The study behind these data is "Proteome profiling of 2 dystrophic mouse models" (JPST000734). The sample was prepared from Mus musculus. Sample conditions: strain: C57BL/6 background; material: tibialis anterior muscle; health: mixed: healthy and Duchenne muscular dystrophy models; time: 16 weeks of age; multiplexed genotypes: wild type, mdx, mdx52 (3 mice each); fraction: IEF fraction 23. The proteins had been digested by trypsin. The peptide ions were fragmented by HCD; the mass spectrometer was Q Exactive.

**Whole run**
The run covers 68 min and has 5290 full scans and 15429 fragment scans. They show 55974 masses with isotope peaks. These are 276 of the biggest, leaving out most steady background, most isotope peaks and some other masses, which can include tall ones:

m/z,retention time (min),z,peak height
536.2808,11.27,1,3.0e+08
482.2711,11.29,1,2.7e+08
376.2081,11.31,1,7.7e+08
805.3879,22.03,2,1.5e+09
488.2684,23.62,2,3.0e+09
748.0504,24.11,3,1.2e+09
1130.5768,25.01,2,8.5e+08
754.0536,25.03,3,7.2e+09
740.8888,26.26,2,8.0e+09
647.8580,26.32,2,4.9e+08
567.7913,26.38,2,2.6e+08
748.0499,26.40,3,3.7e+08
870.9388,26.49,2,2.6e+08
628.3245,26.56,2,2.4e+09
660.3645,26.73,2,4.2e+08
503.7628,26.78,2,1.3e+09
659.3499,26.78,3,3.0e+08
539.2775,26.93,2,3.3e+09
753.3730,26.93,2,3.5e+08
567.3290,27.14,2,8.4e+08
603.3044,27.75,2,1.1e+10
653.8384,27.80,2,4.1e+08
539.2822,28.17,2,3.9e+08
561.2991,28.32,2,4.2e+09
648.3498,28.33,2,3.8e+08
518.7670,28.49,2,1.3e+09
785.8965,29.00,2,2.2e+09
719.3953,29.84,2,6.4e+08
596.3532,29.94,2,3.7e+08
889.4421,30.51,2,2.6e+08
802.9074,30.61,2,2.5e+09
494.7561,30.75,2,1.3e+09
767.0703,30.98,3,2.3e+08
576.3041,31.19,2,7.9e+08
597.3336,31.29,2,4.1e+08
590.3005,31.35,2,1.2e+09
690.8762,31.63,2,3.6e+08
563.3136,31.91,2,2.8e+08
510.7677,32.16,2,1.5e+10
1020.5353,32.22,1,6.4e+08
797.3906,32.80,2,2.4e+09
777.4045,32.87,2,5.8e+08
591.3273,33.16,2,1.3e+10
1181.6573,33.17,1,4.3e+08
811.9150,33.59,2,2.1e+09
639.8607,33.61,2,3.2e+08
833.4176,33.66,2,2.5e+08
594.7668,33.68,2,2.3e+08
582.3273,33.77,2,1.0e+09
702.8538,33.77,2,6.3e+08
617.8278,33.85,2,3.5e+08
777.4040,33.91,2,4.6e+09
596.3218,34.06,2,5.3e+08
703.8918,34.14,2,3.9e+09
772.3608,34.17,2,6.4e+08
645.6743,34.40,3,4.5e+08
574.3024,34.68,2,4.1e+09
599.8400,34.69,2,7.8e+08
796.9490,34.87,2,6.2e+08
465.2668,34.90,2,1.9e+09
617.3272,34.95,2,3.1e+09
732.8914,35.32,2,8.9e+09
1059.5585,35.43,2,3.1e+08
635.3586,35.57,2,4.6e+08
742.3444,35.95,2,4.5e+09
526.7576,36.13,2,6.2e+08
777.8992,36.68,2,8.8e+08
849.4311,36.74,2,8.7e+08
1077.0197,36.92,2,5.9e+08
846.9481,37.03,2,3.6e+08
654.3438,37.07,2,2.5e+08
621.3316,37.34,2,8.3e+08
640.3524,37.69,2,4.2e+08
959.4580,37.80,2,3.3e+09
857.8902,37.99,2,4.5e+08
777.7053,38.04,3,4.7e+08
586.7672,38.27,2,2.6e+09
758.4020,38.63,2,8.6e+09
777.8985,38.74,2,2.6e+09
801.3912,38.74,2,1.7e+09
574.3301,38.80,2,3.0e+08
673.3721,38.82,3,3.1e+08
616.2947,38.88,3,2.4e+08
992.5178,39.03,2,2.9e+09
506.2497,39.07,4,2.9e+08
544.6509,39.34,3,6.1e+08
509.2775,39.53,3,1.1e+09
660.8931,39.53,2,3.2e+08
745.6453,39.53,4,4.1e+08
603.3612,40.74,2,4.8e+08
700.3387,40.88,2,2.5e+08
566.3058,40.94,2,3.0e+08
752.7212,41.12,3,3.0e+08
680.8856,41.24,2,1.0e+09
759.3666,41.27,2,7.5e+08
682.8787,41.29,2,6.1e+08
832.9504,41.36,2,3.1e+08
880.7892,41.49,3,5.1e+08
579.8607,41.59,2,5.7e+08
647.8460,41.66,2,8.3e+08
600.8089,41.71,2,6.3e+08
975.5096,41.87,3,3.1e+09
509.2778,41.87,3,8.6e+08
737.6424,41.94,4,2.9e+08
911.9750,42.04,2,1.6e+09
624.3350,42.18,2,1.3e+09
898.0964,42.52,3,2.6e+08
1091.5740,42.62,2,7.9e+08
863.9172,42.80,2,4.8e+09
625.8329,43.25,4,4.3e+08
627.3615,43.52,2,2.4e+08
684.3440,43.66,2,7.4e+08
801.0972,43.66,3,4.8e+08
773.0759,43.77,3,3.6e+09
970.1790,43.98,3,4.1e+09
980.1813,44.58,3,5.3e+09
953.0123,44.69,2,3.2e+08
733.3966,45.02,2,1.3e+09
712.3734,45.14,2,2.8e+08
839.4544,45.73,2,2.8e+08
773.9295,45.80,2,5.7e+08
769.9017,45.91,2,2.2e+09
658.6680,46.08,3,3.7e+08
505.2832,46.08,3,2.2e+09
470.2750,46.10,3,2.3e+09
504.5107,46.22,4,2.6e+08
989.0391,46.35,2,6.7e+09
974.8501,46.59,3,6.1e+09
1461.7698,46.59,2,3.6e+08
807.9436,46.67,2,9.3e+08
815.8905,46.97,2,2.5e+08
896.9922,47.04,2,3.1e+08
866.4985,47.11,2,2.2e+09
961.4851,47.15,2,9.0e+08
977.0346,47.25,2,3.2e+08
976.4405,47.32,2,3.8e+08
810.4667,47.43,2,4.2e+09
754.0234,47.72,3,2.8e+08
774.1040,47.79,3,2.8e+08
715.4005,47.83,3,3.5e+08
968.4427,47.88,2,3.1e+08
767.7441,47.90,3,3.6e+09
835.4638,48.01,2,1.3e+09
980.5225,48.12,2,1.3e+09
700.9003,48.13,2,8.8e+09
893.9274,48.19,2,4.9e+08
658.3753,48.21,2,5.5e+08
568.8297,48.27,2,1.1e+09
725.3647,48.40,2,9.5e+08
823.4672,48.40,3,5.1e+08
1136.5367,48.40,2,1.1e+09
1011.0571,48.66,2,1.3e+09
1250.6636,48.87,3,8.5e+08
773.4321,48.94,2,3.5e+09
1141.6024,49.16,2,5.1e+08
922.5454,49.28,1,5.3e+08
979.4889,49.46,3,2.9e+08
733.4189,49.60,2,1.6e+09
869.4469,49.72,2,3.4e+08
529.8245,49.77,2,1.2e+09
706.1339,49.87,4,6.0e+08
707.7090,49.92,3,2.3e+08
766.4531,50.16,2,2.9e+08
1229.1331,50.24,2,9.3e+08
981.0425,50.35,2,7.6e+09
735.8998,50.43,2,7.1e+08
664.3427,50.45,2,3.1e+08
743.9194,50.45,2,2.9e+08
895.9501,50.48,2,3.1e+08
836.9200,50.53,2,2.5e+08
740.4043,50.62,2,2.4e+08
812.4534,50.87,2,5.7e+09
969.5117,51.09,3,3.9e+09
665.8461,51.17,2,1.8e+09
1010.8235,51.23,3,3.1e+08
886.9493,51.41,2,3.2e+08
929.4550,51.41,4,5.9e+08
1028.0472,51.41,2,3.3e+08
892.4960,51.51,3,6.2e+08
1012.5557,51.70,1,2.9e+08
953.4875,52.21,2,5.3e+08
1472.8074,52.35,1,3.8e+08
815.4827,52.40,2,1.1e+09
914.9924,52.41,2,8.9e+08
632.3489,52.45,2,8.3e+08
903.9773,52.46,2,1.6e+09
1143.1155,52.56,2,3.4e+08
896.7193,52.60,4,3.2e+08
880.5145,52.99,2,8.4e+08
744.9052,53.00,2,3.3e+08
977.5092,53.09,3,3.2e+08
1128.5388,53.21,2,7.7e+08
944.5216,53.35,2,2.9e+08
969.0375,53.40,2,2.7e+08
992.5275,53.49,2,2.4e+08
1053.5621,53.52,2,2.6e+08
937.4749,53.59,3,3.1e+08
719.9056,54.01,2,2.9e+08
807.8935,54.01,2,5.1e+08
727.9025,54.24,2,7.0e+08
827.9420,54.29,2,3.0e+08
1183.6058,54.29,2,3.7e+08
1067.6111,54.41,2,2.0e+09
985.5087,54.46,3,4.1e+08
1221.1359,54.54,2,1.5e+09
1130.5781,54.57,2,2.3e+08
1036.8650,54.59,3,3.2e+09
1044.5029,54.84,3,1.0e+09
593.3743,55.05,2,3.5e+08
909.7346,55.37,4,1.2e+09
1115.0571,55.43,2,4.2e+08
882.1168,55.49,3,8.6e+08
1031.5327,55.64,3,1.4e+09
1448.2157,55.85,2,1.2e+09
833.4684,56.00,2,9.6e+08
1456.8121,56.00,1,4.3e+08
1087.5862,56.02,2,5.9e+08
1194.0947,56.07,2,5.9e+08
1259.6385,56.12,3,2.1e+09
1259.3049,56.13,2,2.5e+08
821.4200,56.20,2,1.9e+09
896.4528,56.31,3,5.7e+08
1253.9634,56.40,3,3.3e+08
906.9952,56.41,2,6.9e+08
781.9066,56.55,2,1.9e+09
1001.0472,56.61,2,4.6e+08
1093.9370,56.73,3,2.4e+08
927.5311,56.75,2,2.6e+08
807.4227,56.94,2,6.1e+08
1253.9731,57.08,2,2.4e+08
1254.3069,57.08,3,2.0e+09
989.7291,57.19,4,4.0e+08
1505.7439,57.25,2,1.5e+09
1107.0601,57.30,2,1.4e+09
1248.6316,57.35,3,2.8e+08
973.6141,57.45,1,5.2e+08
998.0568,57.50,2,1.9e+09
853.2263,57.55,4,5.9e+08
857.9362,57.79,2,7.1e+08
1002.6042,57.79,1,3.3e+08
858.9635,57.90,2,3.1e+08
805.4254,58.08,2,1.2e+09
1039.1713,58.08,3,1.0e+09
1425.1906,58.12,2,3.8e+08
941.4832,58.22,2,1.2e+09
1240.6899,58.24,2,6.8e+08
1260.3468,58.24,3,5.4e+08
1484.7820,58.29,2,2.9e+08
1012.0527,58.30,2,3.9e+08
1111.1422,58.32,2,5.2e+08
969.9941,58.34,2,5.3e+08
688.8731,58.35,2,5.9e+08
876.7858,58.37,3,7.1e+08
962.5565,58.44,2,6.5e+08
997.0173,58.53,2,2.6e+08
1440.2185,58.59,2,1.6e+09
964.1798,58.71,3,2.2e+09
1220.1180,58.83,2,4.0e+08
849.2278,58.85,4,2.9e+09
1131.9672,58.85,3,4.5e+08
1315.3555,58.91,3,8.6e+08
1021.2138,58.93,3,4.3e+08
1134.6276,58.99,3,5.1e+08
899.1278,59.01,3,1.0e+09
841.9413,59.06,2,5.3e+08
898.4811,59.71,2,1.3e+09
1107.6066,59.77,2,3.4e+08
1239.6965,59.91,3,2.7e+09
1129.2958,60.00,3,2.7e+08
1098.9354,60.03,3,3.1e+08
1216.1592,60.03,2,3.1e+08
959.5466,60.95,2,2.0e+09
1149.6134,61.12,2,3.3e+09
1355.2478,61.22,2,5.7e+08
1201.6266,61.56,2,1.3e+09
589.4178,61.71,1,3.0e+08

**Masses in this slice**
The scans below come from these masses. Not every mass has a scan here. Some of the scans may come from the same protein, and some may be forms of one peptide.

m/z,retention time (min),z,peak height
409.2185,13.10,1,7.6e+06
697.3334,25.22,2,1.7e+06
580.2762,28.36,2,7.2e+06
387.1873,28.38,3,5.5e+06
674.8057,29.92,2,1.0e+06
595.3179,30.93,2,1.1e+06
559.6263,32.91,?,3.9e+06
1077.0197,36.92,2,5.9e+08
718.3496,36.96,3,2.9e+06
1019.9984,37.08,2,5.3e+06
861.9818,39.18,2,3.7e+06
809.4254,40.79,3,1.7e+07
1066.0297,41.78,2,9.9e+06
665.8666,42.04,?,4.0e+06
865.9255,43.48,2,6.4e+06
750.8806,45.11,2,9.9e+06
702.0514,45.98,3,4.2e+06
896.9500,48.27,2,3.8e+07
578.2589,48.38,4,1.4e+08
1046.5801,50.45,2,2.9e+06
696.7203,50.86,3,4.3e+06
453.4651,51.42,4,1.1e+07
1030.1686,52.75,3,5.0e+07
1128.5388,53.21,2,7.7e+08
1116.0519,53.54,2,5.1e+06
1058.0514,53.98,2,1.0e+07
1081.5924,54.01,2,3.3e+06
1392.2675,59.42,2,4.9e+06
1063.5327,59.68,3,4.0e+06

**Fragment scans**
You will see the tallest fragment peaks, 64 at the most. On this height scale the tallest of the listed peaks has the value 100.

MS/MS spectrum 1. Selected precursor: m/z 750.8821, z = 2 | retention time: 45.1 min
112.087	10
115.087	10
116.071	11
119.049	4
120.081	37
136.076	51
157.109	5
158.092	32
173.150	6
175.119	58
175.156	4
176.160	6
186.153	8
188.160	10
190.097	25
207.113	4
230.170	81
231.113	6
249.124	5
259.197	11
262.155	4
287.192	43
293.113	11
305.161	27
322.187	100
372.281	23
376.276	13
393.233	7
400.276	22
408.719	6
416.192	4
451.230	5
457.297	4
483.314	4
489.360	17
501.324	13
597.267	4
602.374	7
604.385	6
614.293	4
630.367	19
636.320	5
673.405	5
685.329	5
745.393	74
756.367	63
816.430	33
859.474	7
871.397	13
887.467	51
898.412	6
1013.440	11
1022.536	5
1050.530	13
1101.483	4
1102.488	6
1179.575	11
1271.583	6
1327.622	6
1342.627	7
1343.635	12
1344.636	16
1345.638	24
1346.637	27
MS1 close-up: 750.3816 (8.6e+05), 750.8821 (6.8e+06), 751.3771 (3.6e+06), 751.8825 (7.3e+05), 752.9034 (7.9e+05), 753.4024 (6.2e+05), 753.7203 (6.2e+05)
Fragment annotation:
175.119	y1
322.187	y2
451.230	y3
614.293	y4
685.329	y5
756.367	y6
871.397	y7
1101.483	y9
287.192	b1
400.276	b2
501.324	b3
630.367	b4
745.393	b5
816.430	b6
887.467	b7
1050.530	b8
1179.575	b9
157.109	y1-H2O
158.092	y1-NH3
305.161	y2-NH3
597.267	y4-NH3
483.314	b3-H2O
259.197	a1
372.281	a2
602.374	a4
859.474	a7
1022.536	a8
293.113	int YE
112.087	immonium R-NH3
120.081	immonium F
136.076	immonium Y
230.170	tag ion
1102.488	y9 isotope
Leading candidate: (+229.16)-GLTEDAAYEFR
Chance of being right: 99%
Source protein: Titin (Ttn, A2ASS6)

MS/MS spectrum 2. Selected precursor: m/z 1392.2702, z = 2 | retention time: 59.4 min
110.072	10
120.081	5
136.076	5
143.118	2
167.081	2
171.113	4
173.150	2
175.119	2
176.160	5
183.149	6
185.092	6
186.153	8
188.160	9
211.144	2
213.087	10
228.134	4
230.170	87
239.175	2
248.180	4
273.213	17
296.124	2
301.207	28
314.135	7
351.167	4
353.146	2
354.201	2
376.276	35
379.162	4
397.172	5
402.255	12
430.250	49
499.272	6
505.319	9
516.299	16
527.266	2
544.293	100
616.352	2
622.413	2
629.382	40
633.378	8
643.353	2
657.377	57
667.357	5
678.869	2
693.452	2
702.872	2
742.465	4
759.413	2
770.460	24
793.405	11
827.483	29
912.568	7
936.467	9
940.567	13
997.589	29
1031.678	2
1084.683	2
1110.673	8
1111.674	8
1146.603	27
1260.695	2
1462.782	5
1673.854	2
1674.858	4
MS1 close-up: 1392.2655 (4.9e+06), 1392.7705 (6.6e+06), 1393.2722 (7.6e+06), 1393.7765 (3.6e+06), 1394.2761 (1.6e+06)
Fragment annotation:
376.276	y1
505.319	y2
633.378	y3
793.405	y4
936.467	y5
1146.603	y7
1673.854	y12
301.207	b1
430.250	b2
544.293	b3
657.377	b4
770.460	b5
827.483	b6
940.567	b7
997.589	b8
1110.673	b9
616.352	y3-NH3
527.266	b3-NH3
273.213	a1
402.255	a2
516.299	a3
629.382	a4
742.465	a5
912.568	a7
143.118	int IG-CO
171.113	int IG
183.149	int LP-CO
185.092	int PD-CO
211.144	int LP
213.087	int PD
228.134	int NI
296.124	int PDT-H2O
314.135	int PDT
354.201	int PIE(+14.02)
230.170	tag ion
1111.674	b9 isotope
Leading candidate: (+229.16)-AENIIGLGLPDTTIPIE(+14.02)C(+57.02)QEK(+229.16)
Chance of being right: 90%
Source protein: Titin (Ttn, A2ASS6)

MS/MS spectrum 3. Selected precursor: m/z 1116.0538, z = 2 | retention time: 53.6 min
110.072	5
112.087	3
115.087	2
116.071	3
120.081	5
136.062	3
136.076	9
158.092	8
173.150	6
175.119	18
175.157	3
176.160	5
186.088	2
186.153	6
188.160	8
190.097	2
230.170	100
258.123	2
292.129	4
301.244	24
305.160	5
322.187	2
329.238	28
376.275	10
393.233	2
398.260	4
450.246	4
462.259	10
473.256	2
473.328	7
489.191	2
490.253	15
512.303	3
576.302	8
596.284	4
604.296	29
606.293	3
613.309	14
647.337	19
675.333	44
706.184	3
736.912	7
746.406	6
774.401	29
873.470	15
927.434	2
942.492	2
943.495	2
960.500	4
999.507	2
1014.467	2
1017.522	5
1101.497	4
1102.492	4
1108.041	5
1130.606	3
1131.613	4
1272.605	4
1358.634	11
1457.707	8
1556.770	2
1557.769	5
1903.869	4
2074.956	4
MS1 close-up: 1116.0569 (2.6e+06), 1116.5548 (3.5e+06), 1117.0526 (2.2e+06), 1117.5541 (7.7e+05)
Fragment annotation:
175.119	y1
322.187	y2
450.246	y3
613.309	y4
927.434	y7
1014.467	y8
1101.497	y9
1358.634	y12
1457.707	y13
1556.770	y14
329.238	b1
604.296	b3
675.333	b4
774.401	b5
873.470	b6
960.500	b7
1017.522	b8
1130.606	b9
158.092	y1-NH3
305.160	y2-NH3
596.284	y4-NH3
942.492	b7-H2O
999.507	b8-H2O
301.244	a1
576.302	a3
647.337	a4
746.406	a5
186.088	int GQ
292.129	int YQ
112.087	immonium R-NH3
120.081	immonium F
136.076	immonium Y
230.170	tag ion
943.495	b7-H2O isotope
1102.492	y9 isotope
1131.613	b9 isotope
Leading candidate: (+229.16)-VC(+57.02)N(+0.98)AVVSGLSSGQEYQFR
Chance of being right: 98%
Source protein: Titin (Ttn, A2ASS6)

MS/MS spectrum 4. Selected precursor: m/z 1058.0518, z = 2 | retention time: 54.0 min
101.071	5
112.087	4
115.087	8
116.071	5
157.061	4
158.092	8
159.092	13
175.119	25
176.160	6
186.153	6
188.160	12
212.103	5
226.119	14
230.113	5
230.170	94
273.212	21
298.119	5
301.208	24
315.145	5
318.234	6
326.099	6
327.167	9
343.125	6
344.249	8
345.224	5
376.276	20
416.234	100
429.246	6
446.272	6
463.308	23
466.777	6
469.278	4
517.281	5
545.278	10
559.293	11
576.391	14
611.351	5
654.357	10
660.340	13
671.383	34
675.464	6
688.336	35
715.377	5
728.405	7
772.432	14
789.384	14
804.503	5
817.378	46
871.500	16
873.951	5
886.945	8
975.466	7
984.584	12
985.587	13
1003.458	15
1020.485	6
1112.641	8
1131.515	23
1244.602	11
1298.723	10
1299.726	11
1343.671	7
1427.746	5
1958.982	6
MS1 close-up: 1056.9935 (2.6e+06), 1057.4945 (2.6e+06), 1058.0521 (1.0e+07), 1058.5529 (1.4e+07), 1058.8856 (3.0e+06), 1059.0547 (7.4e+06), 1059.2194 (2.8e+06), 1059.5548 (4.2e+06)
Fragment annotation:
175.119	y1
345.224	y3
446.272	y4
671.383	y6
772.432	y7
871.500	y8
984.584	y9
1112.641	y10
1298.723	y11
301.208	b1
416.234	b2
559.293	b3
688.336	b4
817.378	b5
1003.458	b6
1131.515	b7
1244.602	b8
1343.671	b9
158.092	y1-NH3
429.246	y4-NH3
654.357	y6-NH3
273.212	a1
660.340	a4
789.384	a5
975.466	a6
212.103	int QT-H2O
226.119	int PQ
230.113	int QT
315.145	int WQ
327.167	int TPQ
101.071	immonium Q
112.087	immonium R-NH3
159.092	immonium W
230.170	tag ion
985.587	y9 isotope
1299.726	y11 isotope
Leading candidate: (+229.16)-ADE(+14.02)EEWQIVTPQTGLR
Chance of being right: 45%
Competing matches: (+229.16)-ADEE(+14.02)EWQIVTPQTGLR (prob. 45%)
Same sequence; the site is what is uncertain.
Source protein: Titin (Ttn, A2ASS6)

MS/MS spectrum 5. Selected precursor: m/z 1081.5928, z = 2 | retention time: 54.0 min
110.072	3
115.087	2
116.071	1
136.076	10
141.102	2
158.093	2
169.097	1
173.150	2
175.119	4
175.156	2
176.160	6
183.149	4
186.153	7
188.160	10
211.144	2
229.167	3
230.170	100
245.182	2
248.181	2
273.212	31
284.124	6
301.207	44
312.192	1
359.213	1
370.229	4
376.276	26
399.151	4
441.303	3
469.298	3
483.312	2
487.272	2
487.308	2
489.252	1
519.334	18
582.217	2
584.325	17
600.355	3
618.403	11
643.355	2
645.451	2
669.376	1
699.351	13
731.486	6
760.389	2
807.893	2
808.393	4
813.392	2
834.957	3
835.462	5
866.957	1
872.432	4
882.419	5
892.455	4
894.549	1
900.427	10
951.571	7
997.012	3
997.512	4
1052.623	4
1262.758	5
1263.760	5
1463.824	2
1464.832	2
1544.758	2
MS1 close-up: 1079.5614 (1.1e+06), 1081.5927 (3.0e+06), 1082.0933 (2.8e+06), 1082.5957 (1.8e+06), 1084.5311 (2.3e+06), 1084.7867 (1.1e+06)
Fragment annotation:
376.276	y1
519.334	y2
618.403	y3
731.486	y4
894.549	y5
951.571	y6
1052.623	y7
1262.758	y9
1463.824	y12
301.207	b1
469.298	b3
584.325	b4
699.351	b5
813.392	b7
900.427	b8
882.419	b8-H2O
273.212	a1
441.303	a3
872.432	a8
141.102	int PA-CO
169.097	int PA
183.149	int PI-CO
211.144	int PI
284.124	int PAD
312.192	int PIT
399.151	int PADD
136.076	immonium Y
230.170	tag ion
1263.760	y9 isotope
1464.832	y12 isotope
Leading candidate: (+229.16)-APADDGGSPITGYLVE(+14.02)K(+229.16)
Chance of being right: 90%
Source protein: Titin (Ttn, A2ASS6)

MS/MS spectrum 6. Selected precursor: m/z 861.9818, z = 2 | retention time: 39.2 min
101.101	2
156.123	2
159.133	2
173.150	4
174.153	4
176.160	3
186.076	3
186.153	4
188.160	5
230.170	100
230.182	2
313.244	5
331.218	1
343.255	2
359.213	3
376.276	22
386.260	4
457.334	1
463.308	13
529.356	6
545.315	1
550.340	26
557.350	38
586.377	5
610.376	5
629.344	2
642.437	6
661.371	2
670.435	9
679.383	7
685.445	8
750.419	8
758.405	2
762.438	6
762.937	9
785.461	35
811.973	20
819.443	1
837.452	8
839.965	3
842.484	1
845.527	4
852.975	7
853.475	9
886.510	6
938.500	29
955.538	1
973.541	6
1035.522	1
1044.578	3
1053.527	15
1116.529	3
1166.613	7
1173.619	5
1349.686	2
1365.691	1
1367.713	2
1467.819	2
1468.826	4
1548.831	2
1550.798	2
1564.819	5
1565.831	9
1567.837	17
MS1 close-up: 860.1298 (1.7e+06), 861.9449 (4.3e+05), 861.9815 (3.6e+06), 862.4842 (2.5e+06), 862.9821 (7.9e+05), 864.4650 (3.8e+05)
Fragment annotation:
376.276	y1
463.308	y2
550.340	y3
679.383	y4
750.419	y5
837.452	y6
938.500	y7
1053.527	y8
1166.613	y9
557.350	b2
670.435	b3
785.461	b4
886.510	b5
973.541	b6
1044.578	b7
1173.619	b8
661.371	y4-H2O
819.443	y6-H2O
1035.522	y8-H2O
955.538	b6-H2O
529.356	a2
642.437	a3
852.975	p-H2O(2+)
853.475	p-NH3(2+)
230.170	tag ion
Leading candidate: (+229.16)-VK(+100.02)IDTSAESSK(+229.16)
Chance of being right: 90%
Source protein: Titin (Ttn, A2ASS6)

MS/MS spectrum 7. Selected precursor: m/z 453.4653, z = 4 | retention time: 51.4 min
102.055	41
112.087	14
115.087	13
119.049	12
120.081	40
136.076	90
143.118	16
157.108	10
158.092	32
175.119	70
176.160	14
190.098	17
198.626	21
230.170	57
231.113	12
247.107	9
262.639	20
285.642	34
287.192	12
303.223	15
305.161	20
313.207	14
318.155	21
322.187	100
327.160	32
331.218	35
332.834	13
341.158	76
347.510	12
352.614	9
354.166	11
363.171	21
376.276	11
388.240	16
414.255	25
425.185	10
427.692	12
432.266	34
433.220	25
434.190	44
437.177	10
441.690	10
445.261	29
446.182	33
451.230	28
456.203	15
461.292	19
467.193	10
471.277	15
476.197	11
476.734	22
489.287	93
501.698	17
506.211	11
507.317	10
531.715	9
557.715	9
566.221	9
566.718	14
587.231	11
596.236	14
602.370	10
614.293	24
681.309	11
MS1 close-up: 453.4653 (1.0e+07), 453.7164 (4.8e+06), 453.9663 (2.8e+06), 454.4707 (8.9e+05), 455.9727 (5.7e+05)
Fragment annotation:
175.119	y1
322.187	y2
451.230	y3
614.293	y4
476.197	y7(2+)
331.218	b1
432.266	b2
489.287	b3
602.370	b4
157.108	y1-H2O
158.092	y1-NH3
305.161	y2-NH3
433.220	y3-H2O
467.193	y7-H2O(2+)
531.715	y8-H2O(2+)
596.236	y9-H2O(2+)
414.255	b2-H2O
471.277	b3-H2O
303.223	a1
461.292	a3
102.055	immonium E
112.087	immonium R-NH3
120.081	immonium F
136.076	immonium Y
230.170	tag ion
Leading candidate: (+229.16)-TTGLEEGIEYEFR, carrying a calcium ion in place of two protons (+37.947 Da) at an undetermined site
Chance of being right: 90%
Source protein: Titin (Ttn, A2ASS6)

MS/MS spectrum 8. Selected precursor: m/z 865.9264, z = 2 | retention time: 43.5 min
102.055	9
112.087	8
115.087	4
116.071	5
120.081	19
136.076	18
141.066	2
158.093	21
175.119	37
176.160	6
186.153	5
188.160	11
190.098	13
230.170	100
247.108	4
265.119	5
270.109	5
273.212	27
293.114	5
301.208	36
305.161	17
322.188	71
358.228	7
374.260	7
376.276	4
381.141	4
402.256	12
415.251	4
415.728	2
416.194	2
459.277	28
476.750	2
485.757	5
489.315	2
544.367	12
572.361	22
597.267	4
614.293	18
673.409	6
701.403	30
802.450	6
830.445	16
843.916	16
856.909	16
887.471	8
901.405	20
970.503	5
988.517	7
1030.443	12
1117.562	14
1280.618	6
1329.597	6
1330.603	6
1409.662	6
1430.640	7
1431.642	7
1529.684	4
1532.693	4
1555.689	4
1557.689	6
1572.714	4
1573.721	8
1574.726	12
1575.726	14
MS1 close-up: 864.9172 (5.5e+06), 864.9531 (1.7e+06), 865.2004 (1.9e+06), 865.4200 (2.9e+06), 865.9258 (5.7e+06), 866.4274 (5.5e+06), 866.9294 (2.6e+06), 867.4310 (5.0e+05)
Fragment annotation:
175.119	y1
322.188	y2
614.293	y4
901.405	y7
1030.443	y8
1329.597	y11
1430.640	y12
301.208	b1
402.256	b2
459.277	b3
572.361	b4
701.403	b5
830.445	b6
887.471	b7
988.517	b8
1117.562	b9
1280.618	b10
1409.662	b11
158.093	y1-NH3
305.161	y2-NH3
597.267	y4-NH3
970.503	b8-H2O
273.212	a1
374.260	a2
544.367	a4
673.409	a5
802.450	a6
265.119	int EY-CO
293.114	int EY
102.055	immonium E
112.087	immonium R-NH3
120.081	immonium F
136.076	immonium Y
230.170	tag ion
1330.603	y11 isotope
1431.642	y12 isotope
Leading candidate: (+229.16)-ATGLQ(+0.98)EGTEYEFR
Chance of being right: 99%
Source protein: Titin (Ttn, A2ASS6)

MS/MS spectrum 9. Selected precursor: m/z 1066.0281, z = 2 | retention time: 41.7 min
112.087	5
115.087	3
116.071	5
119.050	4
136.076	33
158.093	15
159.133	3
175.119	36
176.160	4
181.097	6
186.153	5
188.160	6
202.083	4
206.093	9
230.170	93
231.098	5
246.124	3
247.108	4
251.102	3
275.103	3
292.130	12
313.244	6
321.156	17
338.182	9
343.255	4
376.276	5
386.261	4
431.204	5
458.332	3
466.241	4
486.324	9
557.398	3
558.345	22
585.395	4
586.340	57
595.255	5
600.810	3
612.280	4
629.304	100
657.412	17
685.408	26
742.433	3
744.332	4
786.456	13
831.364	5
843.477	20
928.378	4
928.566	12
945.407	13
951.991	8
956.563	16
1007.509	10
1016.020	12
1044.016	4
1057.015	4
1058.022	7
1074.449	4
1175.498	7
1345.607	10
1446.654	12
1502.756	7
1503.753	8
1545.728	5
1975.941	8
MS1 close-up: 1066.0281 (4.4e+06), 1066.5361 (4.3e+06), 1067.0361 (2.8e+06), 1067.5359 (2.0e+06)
Fragment annotation:
175.119	y1
338.182	y2
466.241	y3
629.304	y4
744.332	y5
831.364	y6
945.407	y7
1074.449	y8
1175.498	y9
1345.607	y11
1446.654	y12
1545.728	y13
586.340	b2
685.408	b3
786.456	b4
843.477	b5
956.563	b6
1502.756	b11
158.093	y1-NH3
321.156	y2-NH3
612.280	y4-NH3
928.378	y7-NH3
558.345	a2
657.412	a3
928.566	a6
1057.015	p-H2O(2+)
202.083	int NS
231.098	int TE
292.130	int YQ
112.087	immonium R-NH3
136.076	immonium Y
230.170	tag ion
1503.753	b11 isotope
Leading candidate: (+229.16)-QK(+100.02)VTGLTENSDYQYR
Chance of being right: 90%
Source protein: Titin (Ttn, A2ASS6)

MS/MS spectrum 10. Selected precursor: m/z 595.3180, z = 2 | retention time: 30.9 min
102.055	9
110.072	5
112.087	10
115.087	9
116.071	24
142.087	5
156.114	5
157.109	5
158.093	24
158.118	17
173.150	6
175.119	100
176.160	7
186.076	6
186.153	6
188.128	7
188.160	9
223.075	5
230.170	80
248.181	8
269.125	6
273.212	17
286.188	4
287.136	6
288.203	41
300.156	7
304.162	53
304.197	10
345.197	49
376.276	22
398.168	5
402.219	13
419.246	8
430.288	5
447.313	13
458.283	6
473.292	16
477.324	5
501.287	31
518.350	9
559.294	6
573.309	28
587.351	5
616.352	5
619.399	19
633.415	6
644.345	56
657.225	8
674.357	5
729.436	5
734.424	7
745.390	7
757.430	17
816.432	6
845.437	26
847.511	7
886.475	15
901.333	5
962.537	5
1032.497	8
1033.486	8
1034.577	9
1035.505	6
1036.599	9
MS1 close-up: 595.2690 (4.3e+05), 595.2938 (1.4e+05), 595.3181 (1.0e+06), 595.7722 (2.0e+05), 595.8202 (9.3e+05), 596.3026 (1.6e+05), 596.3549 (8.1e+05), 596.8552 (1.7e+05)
Fragment annotation:
175.119	y1
304.162	y2
845.437	y7
345.197	b1
402.219	b2
501.287	b3
644.345	b4
757.430	b5
886.475	b6
157.109	y1-H2O
158.093	y1-NH3
287.136	y2-NH3
473.292	a3
616.352	a4
729.436	a5
300.156	int GVE(+14.02)
102.055	immonium E
112.087	immonium R-NH3
230.170	tag ion
Leading candidate: (+229.16)-DGVE(+14.02)IEER
Chance of being right: 90%
Source protein: Titin (Ttn, A2ASS6)

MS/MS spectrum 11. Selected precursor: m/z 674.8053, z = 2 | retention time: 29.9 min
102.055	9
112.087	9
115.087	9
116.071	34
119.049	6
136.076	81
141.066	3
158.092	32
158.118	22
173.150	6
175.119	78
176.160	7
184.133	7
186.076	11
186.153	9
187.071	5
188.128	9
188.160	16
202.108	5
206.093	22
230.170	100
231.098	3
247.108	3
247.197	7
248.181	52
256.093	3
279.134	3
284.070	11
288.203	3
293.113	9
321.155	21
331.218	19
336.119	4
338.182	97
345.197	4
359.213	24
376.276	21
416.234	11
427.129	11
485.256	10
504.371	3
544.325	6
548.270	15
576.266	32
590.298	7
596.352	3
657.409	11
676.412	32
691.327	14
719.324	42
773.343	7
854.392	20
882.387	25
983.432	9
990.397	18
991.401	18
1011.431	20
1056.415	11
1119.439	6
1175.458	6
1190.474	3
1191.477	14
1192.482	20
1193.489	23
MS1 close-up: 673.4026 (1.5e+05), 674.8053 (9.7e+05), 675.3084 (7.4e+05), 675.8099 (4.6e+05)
Fragment annotation:
175.119	y1
338.182	y2
773.343	y5
990.397	y7
359.213	b1
416.234	b2
576.266	b3
719.324	b4
882.387	b5
1011.431	b6
158.092	y1-NH3
321.155	y2-NH3
331.218	a1
548.270	a3
691.327	a4
854.392	a5
983.432	a6
293.113	int YE
102.055	immonium E
112.087	immonium R-NH3
136.076	immonium Y
230.170	tag ion
991.401	y7 isotope
Leading candidate: (+229.16)-EGC(+57.02)E(+14.02)YEYR
Chance of being right: 90%
Source protein: Titin (Ttn, A2ASS6)

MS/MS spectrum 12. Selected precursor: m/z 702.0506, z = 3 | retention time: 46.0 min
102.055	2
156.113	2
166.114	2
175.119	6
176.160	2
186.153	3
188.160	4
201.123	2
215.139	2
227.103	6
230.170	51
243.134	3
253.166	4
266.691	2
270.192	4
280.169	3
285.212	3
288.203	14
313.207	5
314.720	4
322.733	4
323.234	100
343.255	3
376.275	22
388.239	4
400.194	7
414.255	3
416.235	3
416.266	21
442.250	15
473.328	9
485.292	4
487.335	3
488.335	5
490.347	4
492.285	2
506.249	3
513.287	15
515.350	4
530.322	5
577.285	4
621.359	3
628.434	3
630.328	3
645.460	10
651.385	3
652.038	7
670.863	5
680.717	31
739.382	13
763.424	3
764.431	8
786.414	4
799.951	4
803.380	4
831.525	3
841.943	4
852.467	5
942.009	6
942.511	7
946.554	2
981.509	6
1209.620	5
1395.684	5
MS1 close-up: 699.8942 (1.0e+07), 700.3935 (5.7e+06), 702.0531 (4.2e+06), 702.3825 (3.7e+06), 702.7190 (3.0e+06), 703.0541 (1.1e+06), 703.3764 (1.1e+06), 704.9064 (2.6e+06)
Fragment annotation:
376.275	y1
266.691	y2(2+)
645.460	y3
323.234	y3(2+)
831.525	y5
416.266	y5(2+)
946.554	y6
530.322	y7(2+)
651.385	y9(2+)
764.431	y11(2+)
799.951	y12(2+)
506.249	b2
577.285	b3
803.380	b5
515.350	y2-NH3
628.434	y3-NH3
314.720	y3-NH3(2+)
442.250	b2-CH4SO
513.287	b3-CH4SO
739.382	b5-CH4SO
852.467	b6-CH4SO
981.509	b7-CH4SO
1209.620	b9-CH4SO
1395.684	b11-CH4SO
680.717	p-CH4SO(3+)
102.055	immonium E
230.170	tag ion
Leading candidate: (+229.16)-M(+15.99)EAPEIELDADLRK(+229.16)
Chance of being right: 99%
Source protein: Titin (Ttn, A2ASS6)

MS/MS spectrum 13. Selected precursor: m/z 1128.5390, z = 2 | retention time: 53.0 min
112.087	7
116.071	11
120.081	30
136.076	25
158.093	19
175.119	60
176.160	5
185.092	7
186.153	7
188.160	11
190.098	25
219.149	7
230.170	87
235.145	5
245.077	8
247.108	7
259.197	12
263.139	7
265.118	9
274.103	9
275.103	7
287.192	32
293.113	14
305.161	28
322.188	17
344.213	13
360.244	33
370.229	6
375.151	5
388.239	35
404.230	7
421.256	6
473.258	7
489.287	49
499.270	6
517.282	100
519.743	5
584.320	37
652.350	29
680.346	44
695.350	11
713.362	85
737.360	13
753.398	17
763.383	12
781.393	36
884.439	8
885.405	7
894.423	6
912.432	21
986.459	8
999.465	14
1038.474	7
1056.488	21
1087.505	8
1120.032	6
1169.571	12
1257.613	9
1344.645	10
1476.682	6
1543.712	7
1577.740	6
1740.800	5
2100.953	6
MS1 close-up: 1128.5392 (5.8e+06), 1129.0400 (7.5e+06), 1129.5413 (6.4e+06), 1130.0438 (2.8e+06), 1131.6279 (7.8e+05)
Fragment annotation:
175.119	y1
322.188	y2
421.256	y3
584.320	y4
713.362	y5
885.405	y7
986.459	y8
1087.505	y9
1257.613	y11
1344.645	y12
287.192	b1
388.239	b2
517.282	b3
680.346	b4
781.393	b5
912.432	b6
999.465	b7
1056.488	b8
1169.571	b9
1543.712	b13
158.093	y1-NH3
305.161	y2-NH3
404.230	y3-NH3
695.350	y5-H2O
370.229	b2-H2O
499.270	b3-H2O
763.383	b5-H2O
894.423	b6-H2O
1038.474	b8-H2O
259.197	a1
360.244	a2
489.287	a3
652.350	a4
753.398	a5
884.439	a6
1120.032	p-NH3(2+)
235.145	int YV-CO
245.077	int DE
247.108	int YT-H2O
263.139	int YV
265.118	int YT
274.103	int TGD
275.103	int EY-H2O
293.113	int EY
375.151	int TTGD
112.087	immonium R-NH3
120.081	immonium F
136.076	immonium Y
230.170	tag ion
Leading candidate: (+229.16)-GTEYTMSGLTTGDEYVFR
Chance of being right: 99%
Source protein: Titin (Ttn, A2ASS6)

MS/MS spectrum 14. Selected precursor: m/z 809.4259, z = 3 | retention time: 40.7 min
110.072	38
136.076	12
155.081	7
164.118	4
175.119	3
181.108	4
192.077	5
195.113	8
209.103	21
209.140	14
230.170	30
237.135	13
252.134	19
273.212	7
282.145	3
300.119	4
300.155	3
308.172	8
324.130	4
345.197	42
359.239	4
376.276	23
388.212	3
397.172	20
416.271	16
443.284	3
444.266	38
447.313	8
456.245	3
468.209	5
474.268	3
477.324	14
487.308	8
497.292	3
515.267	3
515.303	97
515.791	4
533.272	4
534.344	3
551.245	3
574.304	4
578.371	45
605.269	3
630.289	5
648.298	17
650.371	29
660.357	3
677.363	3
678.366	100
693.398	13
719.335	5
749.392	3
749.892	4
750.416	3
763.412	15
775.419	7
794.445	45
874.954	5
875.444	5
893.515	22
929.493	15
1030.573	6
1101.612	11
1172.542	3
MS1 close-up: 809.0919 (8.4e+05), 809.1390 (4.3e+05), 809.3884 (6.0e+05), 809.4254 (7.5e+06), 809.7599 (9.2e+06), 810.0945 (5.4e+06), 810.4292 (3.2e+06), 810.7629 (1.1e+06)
Fragment annotation:
376.276	y1
477.324	y2
578.371	y3
693.398	y4
794.445	y5
893.515	y6
1030.573	y7
515.791	y7(2+)
1101.612	y8
749.392	y12(2+)
874.954	y15(2+)
345.197	b1
444.266	b2
515.303	b3
678.366	b4
775.419	b5
929.493	b7
497.292	b3-H2O
660.357	b4-H2O
416.271	a2
487.308	a3
650.371	a4
155.081	int PG
181.108	int AH-CO
195.113	int PP
209.103	int AH
209.140	int HV-CO
237.135	int HV
252.134	int PPG
282.145	int PPS
300.119	int PSN(+0.98)
308.172	int AHV
324.130	int N(+0.98)AH
397.172	int PPSN(+0.98)
468.209	int PPSN(+0.98)A
533.272	int PPGPPS
551.245	int PGPPSN(+0.98)
605.269	int PPSN(+0.98)AH
110.072	immonium H
136.076	immonium Y
230.170	tag ion
749.892	y12(2+) isotope
Leading candidate: (+229.16)-DVAYPPGPPSN(+0.98)AHVTDTTK(+229.16)
Chance of being right: 95%
Source protein: Titin (Ttn, A2ASS6)

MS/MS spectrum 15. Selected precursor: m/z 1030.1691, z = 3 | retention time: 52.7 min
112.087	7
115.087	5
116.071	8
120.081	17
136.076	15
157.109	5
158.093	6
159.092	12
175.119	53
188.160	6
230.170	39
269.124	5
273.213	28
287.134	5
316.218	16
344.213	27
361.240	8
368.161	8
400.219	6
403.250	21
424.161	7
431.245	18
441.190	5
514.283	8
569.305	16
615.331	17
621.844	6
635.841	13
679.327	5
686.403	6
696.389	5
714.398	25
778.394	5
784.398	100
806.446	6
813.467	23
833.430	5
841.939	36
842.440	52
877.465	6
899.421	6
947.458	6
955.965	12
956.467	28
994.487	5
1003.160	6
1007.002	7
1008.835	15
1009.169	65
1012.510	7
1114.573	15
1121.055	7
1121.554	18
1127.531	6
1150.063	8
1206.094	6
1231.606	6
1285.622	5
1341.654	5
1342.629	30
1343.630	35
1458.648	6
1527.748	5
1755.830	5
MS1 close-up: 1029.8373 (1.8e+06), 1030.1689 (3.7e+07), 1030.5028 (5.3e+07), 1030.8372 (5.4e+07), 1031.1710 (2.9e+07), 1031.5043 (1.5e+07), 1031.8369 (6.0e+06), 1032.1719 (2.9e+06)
Fragment annotation:
175.119	y1
784.398	y6
899.421	y7
1012.510	y8
1342.629	y12
955.965	y17(2+)
344.213	b1
431.245	b2
679.327	b4
778.394	b5
877.465	b6
157.109	y1-H2O
158.093	y1-NH3
287.134	y2-NH3
400.219	y3-NH3
947.458	y17-NH3(2+)
514.283	b3-CH4SO
615.331	b4-CH4SO
714.398	b5-CH4SO
813.467	b6-CH4SO
1114.573	b8-CH4SO
316.218	a1
403.250	a2
1008.835	p-CH4SO(3+)
368.161	int GYF
112.087	immonium R-NH3
120.081	immonium F
136.076	immonium Y
159.092	immonium W
230.170	tag ion
1343.630	y12 isotope
Leading candidate: (+229.16)-NSM(+15.99)TVVWDRPTVDGGSEIN(+0.98)GYFLER
Chance of being right: 98%
Source protein: Titin (Ttn, A2ASS6)

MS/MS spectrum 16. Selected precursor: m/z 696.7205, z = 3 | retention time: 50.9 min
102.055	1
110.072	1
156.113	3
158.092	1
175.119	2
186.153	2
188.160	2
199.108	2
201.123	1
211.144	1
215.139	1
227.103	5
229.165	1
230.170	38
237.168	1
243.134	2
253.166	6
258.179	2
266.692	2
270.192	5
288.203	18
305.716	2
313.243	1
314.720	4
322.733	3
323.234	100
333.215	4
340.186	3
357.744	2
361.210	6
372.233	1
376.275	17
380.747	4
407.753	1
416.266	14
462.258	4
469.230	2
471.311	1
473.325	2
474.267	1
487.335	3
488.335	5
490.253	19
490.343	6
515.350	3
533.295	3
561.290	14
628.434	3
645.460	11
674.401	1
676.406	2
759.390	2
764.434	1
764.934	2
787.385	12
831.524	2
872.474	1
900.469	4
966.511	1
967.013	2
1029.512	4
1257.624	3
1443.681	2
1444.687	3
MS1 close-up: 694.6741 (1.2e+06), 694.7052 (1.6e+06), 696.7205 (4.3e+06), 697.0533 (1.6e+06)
Compared with scan 12, this peptide measures about 15.99 Da lighter. Recurring here: scan 12's y1, y2(2+), y3, y3(2+), y5, y5(2+) and y11(2+). Moved by the same mass: that scan's b2 to 490.253, b3 to 561.290, b5 to 787.385.
Fragment annotation:
376.275	y1
266.692	y2(2+)
645.460	y3
323.234	y3(2+)
380.747	y4(2+)
831.524	y5
416.266	y5(2+)
764.434	y11(2+)
361.210	b1
490.253	b2
561.290	b3
787.385	b5
900.469	b6
1029.512	b7
1257.624	b9
1443.681	b11
515.350	y2-NH3
258.179	y2-NH3(2+)
628.434	y3-NH3
314.720	y3-NH3(2+)
372.233	y4-NH3(2+)
407.753	y5-NH3(2+)
333.215	a1
462.258	a2
533.295	a3
759.390	a5
872.474	a6
199.108	int PE-CO
215.139	int EI-CO
227.103	int PE
243.134	int EI
270.192	int LR
340.186	int PEI
469.230	int PEIE
102.055	immonium E
230.170	tag ion
764.934	y11(2+) isotope
1444.687	b11 isotope
Leading candidate: (+229.16)-MEAPEIELDADLRK(+229.16)
Chance of being right: 99%
Source protein: Titin (Ttn, A2ASS6)

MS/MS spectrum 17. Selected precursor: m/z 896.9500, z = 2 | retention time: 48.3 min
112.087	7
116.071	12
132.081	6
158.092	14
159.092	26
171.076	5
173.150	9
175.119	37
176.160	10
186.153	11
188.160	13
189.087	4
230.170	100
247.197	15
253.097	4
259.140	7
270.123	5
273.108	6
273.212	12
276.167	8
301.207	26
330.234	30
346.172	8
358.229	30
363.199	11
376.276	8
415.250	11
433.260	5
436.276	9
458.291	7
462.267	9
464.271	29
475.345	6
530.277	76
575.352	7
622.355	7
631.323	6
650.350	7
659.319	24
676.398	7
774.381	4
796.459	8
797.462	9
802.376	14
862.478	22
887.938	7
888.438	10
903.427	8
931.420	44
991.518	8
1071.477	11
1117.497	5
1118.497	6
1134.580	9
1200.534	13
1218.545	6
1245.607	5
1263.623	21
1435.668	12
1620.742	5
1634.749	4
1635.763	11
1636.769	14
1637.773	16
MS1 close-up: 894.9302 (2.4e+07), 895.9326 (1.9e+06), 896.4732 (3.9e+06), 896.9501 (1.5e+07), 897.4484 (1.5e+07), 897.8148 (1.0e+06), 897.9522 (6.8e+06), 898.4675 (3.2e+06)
Fragment annotation:
175.119	y1
276.167	y2
363.199	y3
462.267	y4
575.352	y5
676.398	y6
862.478	y7
991.518	y8
1134.580	y9
1263.623	y10
1435.668	y12
358.229	b1
415.250	b2
530.277	b3
659.319	b4
802.376	b5
931.420	b6
1117.497	b7
1218.545	b8
158.092	y1-NH3
259.140	y2-NH3
346.172	y3-NH3
1245.607	y10-H2O
1200.534	b8-H2O
330.234	a1
631.323	a4
774.381	a5
903.427	a6
887.938	p-H2O(2+)
888.438	p-NH3(2+)
171.076	int ST-H2O
189.087	int ST
273.108	int EE(+14.02)
112.087	immonium R-NH3
159.092	immonium W
230.170	tag ion
1118.497	b7 isotope
Leading candidate: (+229.16)-QGDEE(+14.02)EWTIVSTR
Chance of being right: 90%
Source protein: Titin (Ttn, A2ASS6)

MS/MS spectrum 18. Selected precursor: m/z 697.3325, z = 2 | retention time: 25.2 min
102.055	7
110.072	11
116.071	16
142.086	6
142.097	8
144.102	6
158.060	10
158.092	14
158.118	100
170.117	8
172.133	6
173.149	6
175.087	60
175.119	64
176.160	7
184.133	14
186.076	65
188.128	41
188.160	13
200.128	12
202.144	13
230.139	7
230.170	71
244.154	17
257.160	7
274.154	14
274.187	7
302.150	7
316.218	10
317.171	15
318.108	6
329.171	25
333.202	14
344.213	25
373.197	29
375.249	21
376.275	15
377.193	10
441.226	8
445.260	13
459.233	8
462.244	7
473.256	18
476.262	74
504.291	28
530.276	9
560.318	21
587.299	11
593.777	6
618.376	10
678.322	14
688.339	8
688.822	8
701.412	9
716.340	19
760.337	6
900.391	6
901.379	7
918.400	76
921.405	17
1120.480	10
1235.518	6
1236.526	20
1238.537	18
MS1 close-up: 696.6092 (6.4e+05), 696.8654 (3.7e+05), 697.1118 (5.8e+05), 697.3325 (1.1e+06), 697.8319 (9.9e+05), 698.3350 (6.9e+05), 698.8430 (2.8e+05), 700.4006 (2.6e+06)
Fragment annotation:
175.119	y1
274.187	y2
476.262	y3
678.322	y5
921.405	y8
344.213	b1
473.256	b2
530.276	b3
587.299	b4
716.340	b5
918.400	b7
1120.480	b8
158.092	y1-NH3
257.160	y2-NH3
459.233	y3-NH3
900.391	b7-H2O
901.379	b7-NH3
316.218	a1
445.260	a2
688.822	p-NH3(2+)
102.055	immonium E
230.170	tag ion
Leading candidate: (+229.16)-NEGGESDW(+15.99)VR
Chance of being right: 90%
Source protein: Titin (Ttn, A2ASS6)

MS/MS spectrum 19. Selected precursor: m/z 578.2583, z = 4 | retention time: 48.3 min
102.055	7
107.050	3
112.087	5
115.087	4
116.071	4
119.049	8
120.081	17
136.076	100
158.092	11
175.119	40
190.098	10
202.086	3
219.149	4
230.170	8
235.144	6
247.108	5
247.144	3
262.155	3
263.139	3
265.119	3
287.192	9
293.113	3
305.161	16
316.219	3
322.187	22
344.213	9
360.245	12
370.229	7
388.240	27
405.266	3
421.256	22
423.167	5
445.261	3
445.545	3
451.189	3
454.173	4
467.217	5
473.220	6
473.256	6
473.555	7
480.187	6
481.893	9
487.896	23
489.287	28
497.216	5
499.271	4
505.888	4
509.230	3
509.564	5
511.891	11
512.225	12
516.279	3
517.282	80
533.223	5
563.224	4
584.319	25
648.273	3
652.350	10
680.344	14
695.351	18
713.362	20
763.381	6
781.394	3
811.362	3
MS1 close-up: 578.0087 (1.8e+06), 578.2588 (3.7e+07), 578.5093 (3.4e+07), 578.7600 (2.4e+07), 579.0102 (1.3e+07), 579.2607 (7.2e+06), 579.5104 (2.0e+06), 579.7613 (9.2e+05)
Relative to scan 13, this peptide measures about 53.94 Da heavier. The peaks in common include scan 13's b3, b4, b5, y1, y2, y3, y4 and y5.
Fragment annotation:
175.119	y1
322.187	y2
421.256	y3
584.319	y4
713.362	y5
563.224	y9(2+)
287.192	b1
388.240	b2
517.282	b3
680.344	b4
781.394	b5
158.092	y1-NH3
305.161	y2-NH3
695.351	y5-H2O
370.229	b2-H2O
499.271	b3-H2O
763.381	b5-H2O
360.245	a2
489.287	a3
652.350	a4
219.149	int VF-CO
235.144	int YV-CO
247.108	int YT-H2O
247.144	int VF
263.139	int YV
265.119	int YT
293.113	int EY
102.055	immonium E
112.087	immonium R-NH3
120.081	immonium F
136.076	immonium Y
230.170	tag ion
Leading candidate: (+229.16)-GTEYTM(+15.99)SGLTTGDEYVFR, carrying a calcium ion in place of two protons (+37.947 Da) at an undetermined site
Chance of being right: 90%
Source protein: Titin (Ttn, A2ASS6)

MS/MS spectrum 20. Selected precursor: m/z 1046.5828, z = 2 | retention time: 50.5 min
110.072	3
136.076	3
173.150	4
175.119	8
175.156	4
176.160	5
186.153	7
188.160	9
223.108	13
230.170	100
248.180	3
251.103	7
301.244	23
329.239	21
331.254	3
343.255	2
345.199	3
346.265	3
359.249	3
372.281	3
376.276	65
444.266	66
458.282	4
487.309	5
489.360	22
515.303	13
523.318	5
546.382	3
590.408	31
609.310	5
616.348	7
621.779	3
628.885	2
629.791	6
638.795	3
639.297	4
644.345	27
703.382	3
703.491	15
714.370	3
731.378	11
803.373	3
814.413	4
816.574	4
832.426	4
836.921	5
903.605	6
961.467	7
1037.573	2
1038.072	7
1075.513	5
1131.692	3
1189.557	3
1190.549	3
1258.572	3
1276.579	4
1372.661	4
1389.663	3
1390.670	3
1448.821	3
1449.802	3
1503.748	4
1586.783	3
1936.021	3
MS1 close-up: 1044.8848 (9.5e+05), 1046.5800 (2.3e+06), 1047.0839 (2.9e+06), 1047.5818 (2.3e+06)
Fragment annotation:
376.276	y1
489.360	y2
590.408	y3
703.491	y4
816.574	y5
903.605	y6
1131.692	y8
1448.821	y11
329.239	b1
444.266	b2
515.303	b3
644.345	b4
731.378	b5
832.426	b6
961.467	b7
1075.513	b8
1189.557	b9
1276.579	b10
1389.663	b11
359.249	y1-NH3
814.413	b6-H2O
1258.572	b10-H2O
1586.783	b13-NH3
301.244	a1
487.309	a3
616.348	a4
703.382	a5
1037.573	p-H2O(2+)
1038.072	p-NH3(2+)
230.170	tag ion
1390.670	b11 isotope
Leading candidate: (+229.16)-VN(+0.98)AESTENNSLLTIK(+229.16)
Chance of being right: 99%
Source protein: Titin (Ttn, A2ASS6)

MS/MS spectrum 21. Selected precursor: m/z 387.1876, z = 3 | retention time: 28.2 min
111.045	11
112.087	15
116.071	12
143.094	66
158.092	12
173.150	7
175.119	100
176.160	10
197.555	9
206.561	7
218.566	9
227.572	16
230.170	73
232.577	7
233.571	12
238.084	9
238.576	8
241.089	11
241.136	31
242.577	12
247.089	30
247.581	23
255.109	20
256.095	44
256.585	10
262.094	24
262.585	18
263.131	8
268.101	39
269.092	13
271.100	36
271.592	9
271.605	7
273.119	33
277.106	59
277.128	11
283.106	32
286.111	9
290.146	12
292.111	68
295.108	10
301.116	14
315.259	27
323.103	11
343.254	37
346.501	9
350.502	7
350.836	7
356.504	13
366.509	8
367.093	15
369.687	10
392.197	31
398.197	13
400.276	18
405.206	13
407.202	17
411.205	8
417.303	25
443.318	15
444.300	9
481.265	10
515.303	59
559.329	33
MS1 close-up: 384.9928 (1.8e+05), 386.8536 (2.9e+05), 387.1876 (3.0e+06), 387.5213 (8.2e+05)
Fragment annotation:
175.119	y1
301.116	y5(2+)
343.254	b1
444.300	b2
559.329	b3
158.092	y1-NH3
242.577	y4-H2O(2+)
292.111	y5-H2O(2+)
315.259	a1
112.087	immonium R-NH3
230.170	tag ion
Leading candidate: (+229.16)-ITDVSSDR + a calcium ion in place of two protons (+37.947 Da) (site open)
Chance of being right: 90%
Source protein: Titin (Ttn, A2ASS6)

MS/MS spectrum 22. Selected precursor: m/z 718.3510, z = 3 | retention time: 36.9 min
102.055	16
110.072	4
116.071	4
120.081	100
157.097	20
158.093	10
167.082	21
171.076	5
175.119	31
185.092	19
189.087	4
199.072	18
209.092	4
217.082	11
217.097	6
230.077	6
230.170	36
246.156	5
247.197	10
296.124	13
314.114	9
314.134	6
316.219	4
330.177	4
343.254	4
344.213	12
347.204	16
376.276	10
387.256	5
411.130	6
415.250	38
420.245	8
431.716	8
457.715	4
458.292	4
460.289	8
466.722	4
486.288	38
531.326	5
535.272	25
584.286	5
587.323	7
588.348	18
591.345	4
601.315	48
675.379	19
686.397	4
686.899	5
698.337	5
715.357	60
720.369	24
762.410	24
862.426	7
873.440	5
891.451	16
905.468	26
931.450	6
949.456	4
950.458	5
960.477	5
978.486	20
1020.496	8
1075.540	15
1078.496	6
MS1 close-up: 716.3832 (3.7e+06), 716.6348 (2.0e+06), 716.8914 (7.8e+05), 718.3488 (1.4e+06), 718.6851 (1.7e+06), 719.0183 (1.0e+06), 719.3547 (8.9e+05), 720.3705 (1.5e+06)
Fragment annotation:
175.119	y1
246.156	y2
347.204	y3
460.289	y4
531.326	y5
588.348	y6
675.379	y7
762.410	y8
891.451	y9
978.486	y10
1075.540	y11
344.213	b1
415.250	b2
486.288	b3
601.315	b4
715.357	b5
862.426	b6
949.456	b7
1078.496	b8
158.093	y1-NH3
330.177	y3-NH3
873.440	y9-H2O
960.477	y10-H2O
584.286	b4-NH3
698.337	b5-NH3
931.450	b7-H2O
316.219	a1
387.256	a2
458.292	a3
157.097	int PS-CO
167.082	int PS-H2O
185.092	int PS
189.087	int SE-CO
199.072	int SE-H2O
217.082	int SE
230.077	int DN
296.124	int SEP-H2O
314.134	int SEP
102.055	immonium E
120.081	immonium F
230.170	tag ion
950.458	b7 isotope
Leading candidate: (+229.16)-NAADNFSEPSESSGAITAR
Chance of being right: 99%
Source protein: Titin (Ttn, A2ASS6)

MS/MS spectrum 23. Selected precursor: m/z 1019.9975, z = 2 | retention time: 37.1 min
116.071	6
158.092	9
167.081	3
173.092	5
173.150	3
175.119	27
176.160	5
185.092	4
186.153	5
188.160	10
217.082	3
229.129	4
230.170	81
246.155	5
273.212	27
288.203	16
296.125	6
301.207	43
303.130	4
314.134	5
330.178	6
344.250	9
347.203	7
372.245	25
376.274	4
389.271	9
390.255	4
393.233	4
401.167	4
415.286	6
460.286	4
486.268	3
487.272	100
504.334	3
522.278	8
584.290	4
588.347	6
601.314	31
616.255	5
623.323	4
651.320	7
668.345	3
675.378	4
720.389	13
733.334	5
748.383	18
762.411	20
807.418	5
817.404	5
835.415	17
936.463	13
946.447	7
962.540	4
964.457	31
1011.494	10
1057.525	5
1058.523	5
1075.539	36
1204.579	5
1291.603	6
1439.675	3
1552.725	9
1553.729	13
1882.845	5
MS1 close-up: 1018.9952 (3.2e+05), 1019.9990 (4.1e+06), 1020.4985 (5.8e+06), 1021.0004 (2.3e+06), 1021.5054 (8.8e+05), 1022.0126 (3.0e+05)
Relative to scan 22, the neutral mass is about 114.05 Da lighter. The peaks in common include scan 22's y1, y2, y3, y4, y6, y7, y8 and y11. Moved by the same mass: scan 22's b2 to 301.207 (b1 here), b3 to 372.245 (b2 here), b4 to 487.272 (b3 here), b5 to 601.314 (b4 here), b6 to 748.383 (b5 here).
Fragment annotation:
175.119	y1
246.155	y2
347.203	y3
460.286	y4
588.347	y6
675.378	y7
762.411	y8
1075.539	y11
1204.579	y12
1291.603	y13
1552.725	y15
301.207	b1
372.245	b2
487.272	b3
601.314	b4
748.383	b5
835.415	b6
964.457	b7
158.092	y1-NH3
229.129	y2-NH3
330.178	y3-NH3
1057.525	y11-H2O
584.290	b4-NH3
817.404	b6-H2O
946.447	b7-H2O
273.212	a1
344.250	a2
720.389	a5
807.418	a6
936.463	a7
167.081	int PS-H2O
173.092	int TA
185.092	int PS
217.082	int SE
296.125	int SEP-H2O
303.130	int SSGA
314.134	int SEP
401.167	int SEPS
230.170	tag ion
1058.523	y11-H2O isotope
1553.729	y15 isotope
Leading candidate: (+229.16)-AADNFSEPSESSGAITAR
Chance of being right: 99%
Source protein: Titin (Ttn, A2ASS6)

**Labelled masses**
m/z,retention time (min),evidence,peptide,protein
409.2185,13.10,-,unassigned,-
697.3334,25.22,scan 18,(+229.16)-NEGGESDW(+15.99)VR,Ttn
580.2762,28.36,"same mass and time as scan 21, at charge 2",(+229.16)-ITDVSSDR + a calcium ion in place of two protons (+37.947 Da) (site open),Ttn
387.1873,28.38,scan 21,"(+229.16)-ITDVSSDR and a calcium ion in place of two protons (+37.947 Da), position not fixed by the fragments",Ttn
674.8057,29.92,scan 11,(+229.16)-EGC(+57.02)E(+14.02)YEYR,Ttn
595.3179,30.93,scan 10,(+229.16)-DGVE(+14.02)IEER,Ttn
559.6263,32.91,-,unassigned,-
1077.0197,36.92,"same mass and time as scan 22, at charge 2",(+229.16)-NAADNFSEPSESSGAITAR,Ttn
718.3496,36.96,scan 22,(+229.16)-NAADNFSEPSESSGAITAR,Ttn
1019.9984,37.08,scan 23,(+229.16)-AADNFSEPSESSGAITAR,Ttn
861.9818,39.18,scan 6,(+229.16)-VK(+100.02)IDTSAESSK(+229.16),Ttn
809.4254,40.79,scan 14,(+229.16)-DVAYPPGPPSN(+0.98)AHVTDTTK(+229.16),Ttn
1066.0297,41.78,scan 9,(+229.16)-QK(+100.02)VTGLTENSDYQYR,Ttn
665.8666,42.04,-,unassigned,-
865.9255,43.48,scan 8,(+229.16)-ATGLQ(+0.98)EGTEYEFR,Ttn
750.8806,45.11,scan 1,(+229.16)-GLTEDAAYEFR,Ttn
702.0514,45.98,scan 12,(+229.16)-M(+15.99)EAPEIELDADLRK(+229.16),Ttn
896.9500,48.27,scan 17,(+229.16)-QGDEE(+14.02)EWTIVSTR,Ttn
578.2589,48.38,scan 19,(+229.16)-GTEYTM(+15.99)SGLTTGDEYVFR + a calcium ion in place of two protons (+37.947 Da) (site open),Ttn
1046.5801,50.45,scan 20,(+229.16)-VN(+0.98)AESTENNSLLTIK(+229.16),Ttn
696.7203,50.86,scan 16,(+229.16)-MEAPEIELDADLRK(+229.16),Ttn
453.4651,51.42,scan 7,(+229.16)-TTGLEEGIEYEFR + a calcium ion in place of two protons (+37.947 Da) (site open),Ttn
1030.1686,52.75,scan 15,(+229.16)-NSM(+15.99)TVVWDRPTVDGGSEIN(+0.98)GYFLER,Ttn
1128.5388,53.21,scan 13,(+229.16)-GTEYTMSGLTTGDEYVFR,Ttn
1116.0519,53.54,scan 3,(+229.16)-VC(+57.02)N(+0.98)AVVSGLSSGQEYQFR,Ttn
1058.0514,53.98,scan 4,(+229.16)-ADE(+14.02)EEWQIVTPQTGLR (site uncertain),Ttn
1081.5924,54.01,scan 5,(+229.16)-APADDGGSPITGYLVE(+14.02)K(+229.16),Ttn
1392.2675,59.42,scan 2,(+229.16)-AENIIGLGLPDTTIPIE(+14.02)C(+57.02)QEK(+229.16),Ttn
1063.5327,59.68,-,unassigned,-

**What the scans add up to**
- Scans 1, 2, 3, 4, 5, 6, 7, 8, 9, 10, 11, 12, 13, 14, 15, 16, 17, 18, 19, 20, 21, 22 and 23: 21 peptides of Titin (Ttn, A2ASS6). These scans cover residues 19273-19293, 19968-19977, 20039-20049, 20094-20101, 21299-21315, 21338-21350, 22457-22475, 23209-23219, 23983-23997, 24191-24203, 25750-25765, 26056-26073, 26470-26488, 26891-26904, 27615-27622, 27838-27845, 27928-27945, 28869-28893, 28914-28928 and 28996-29008 of its 35213 residues.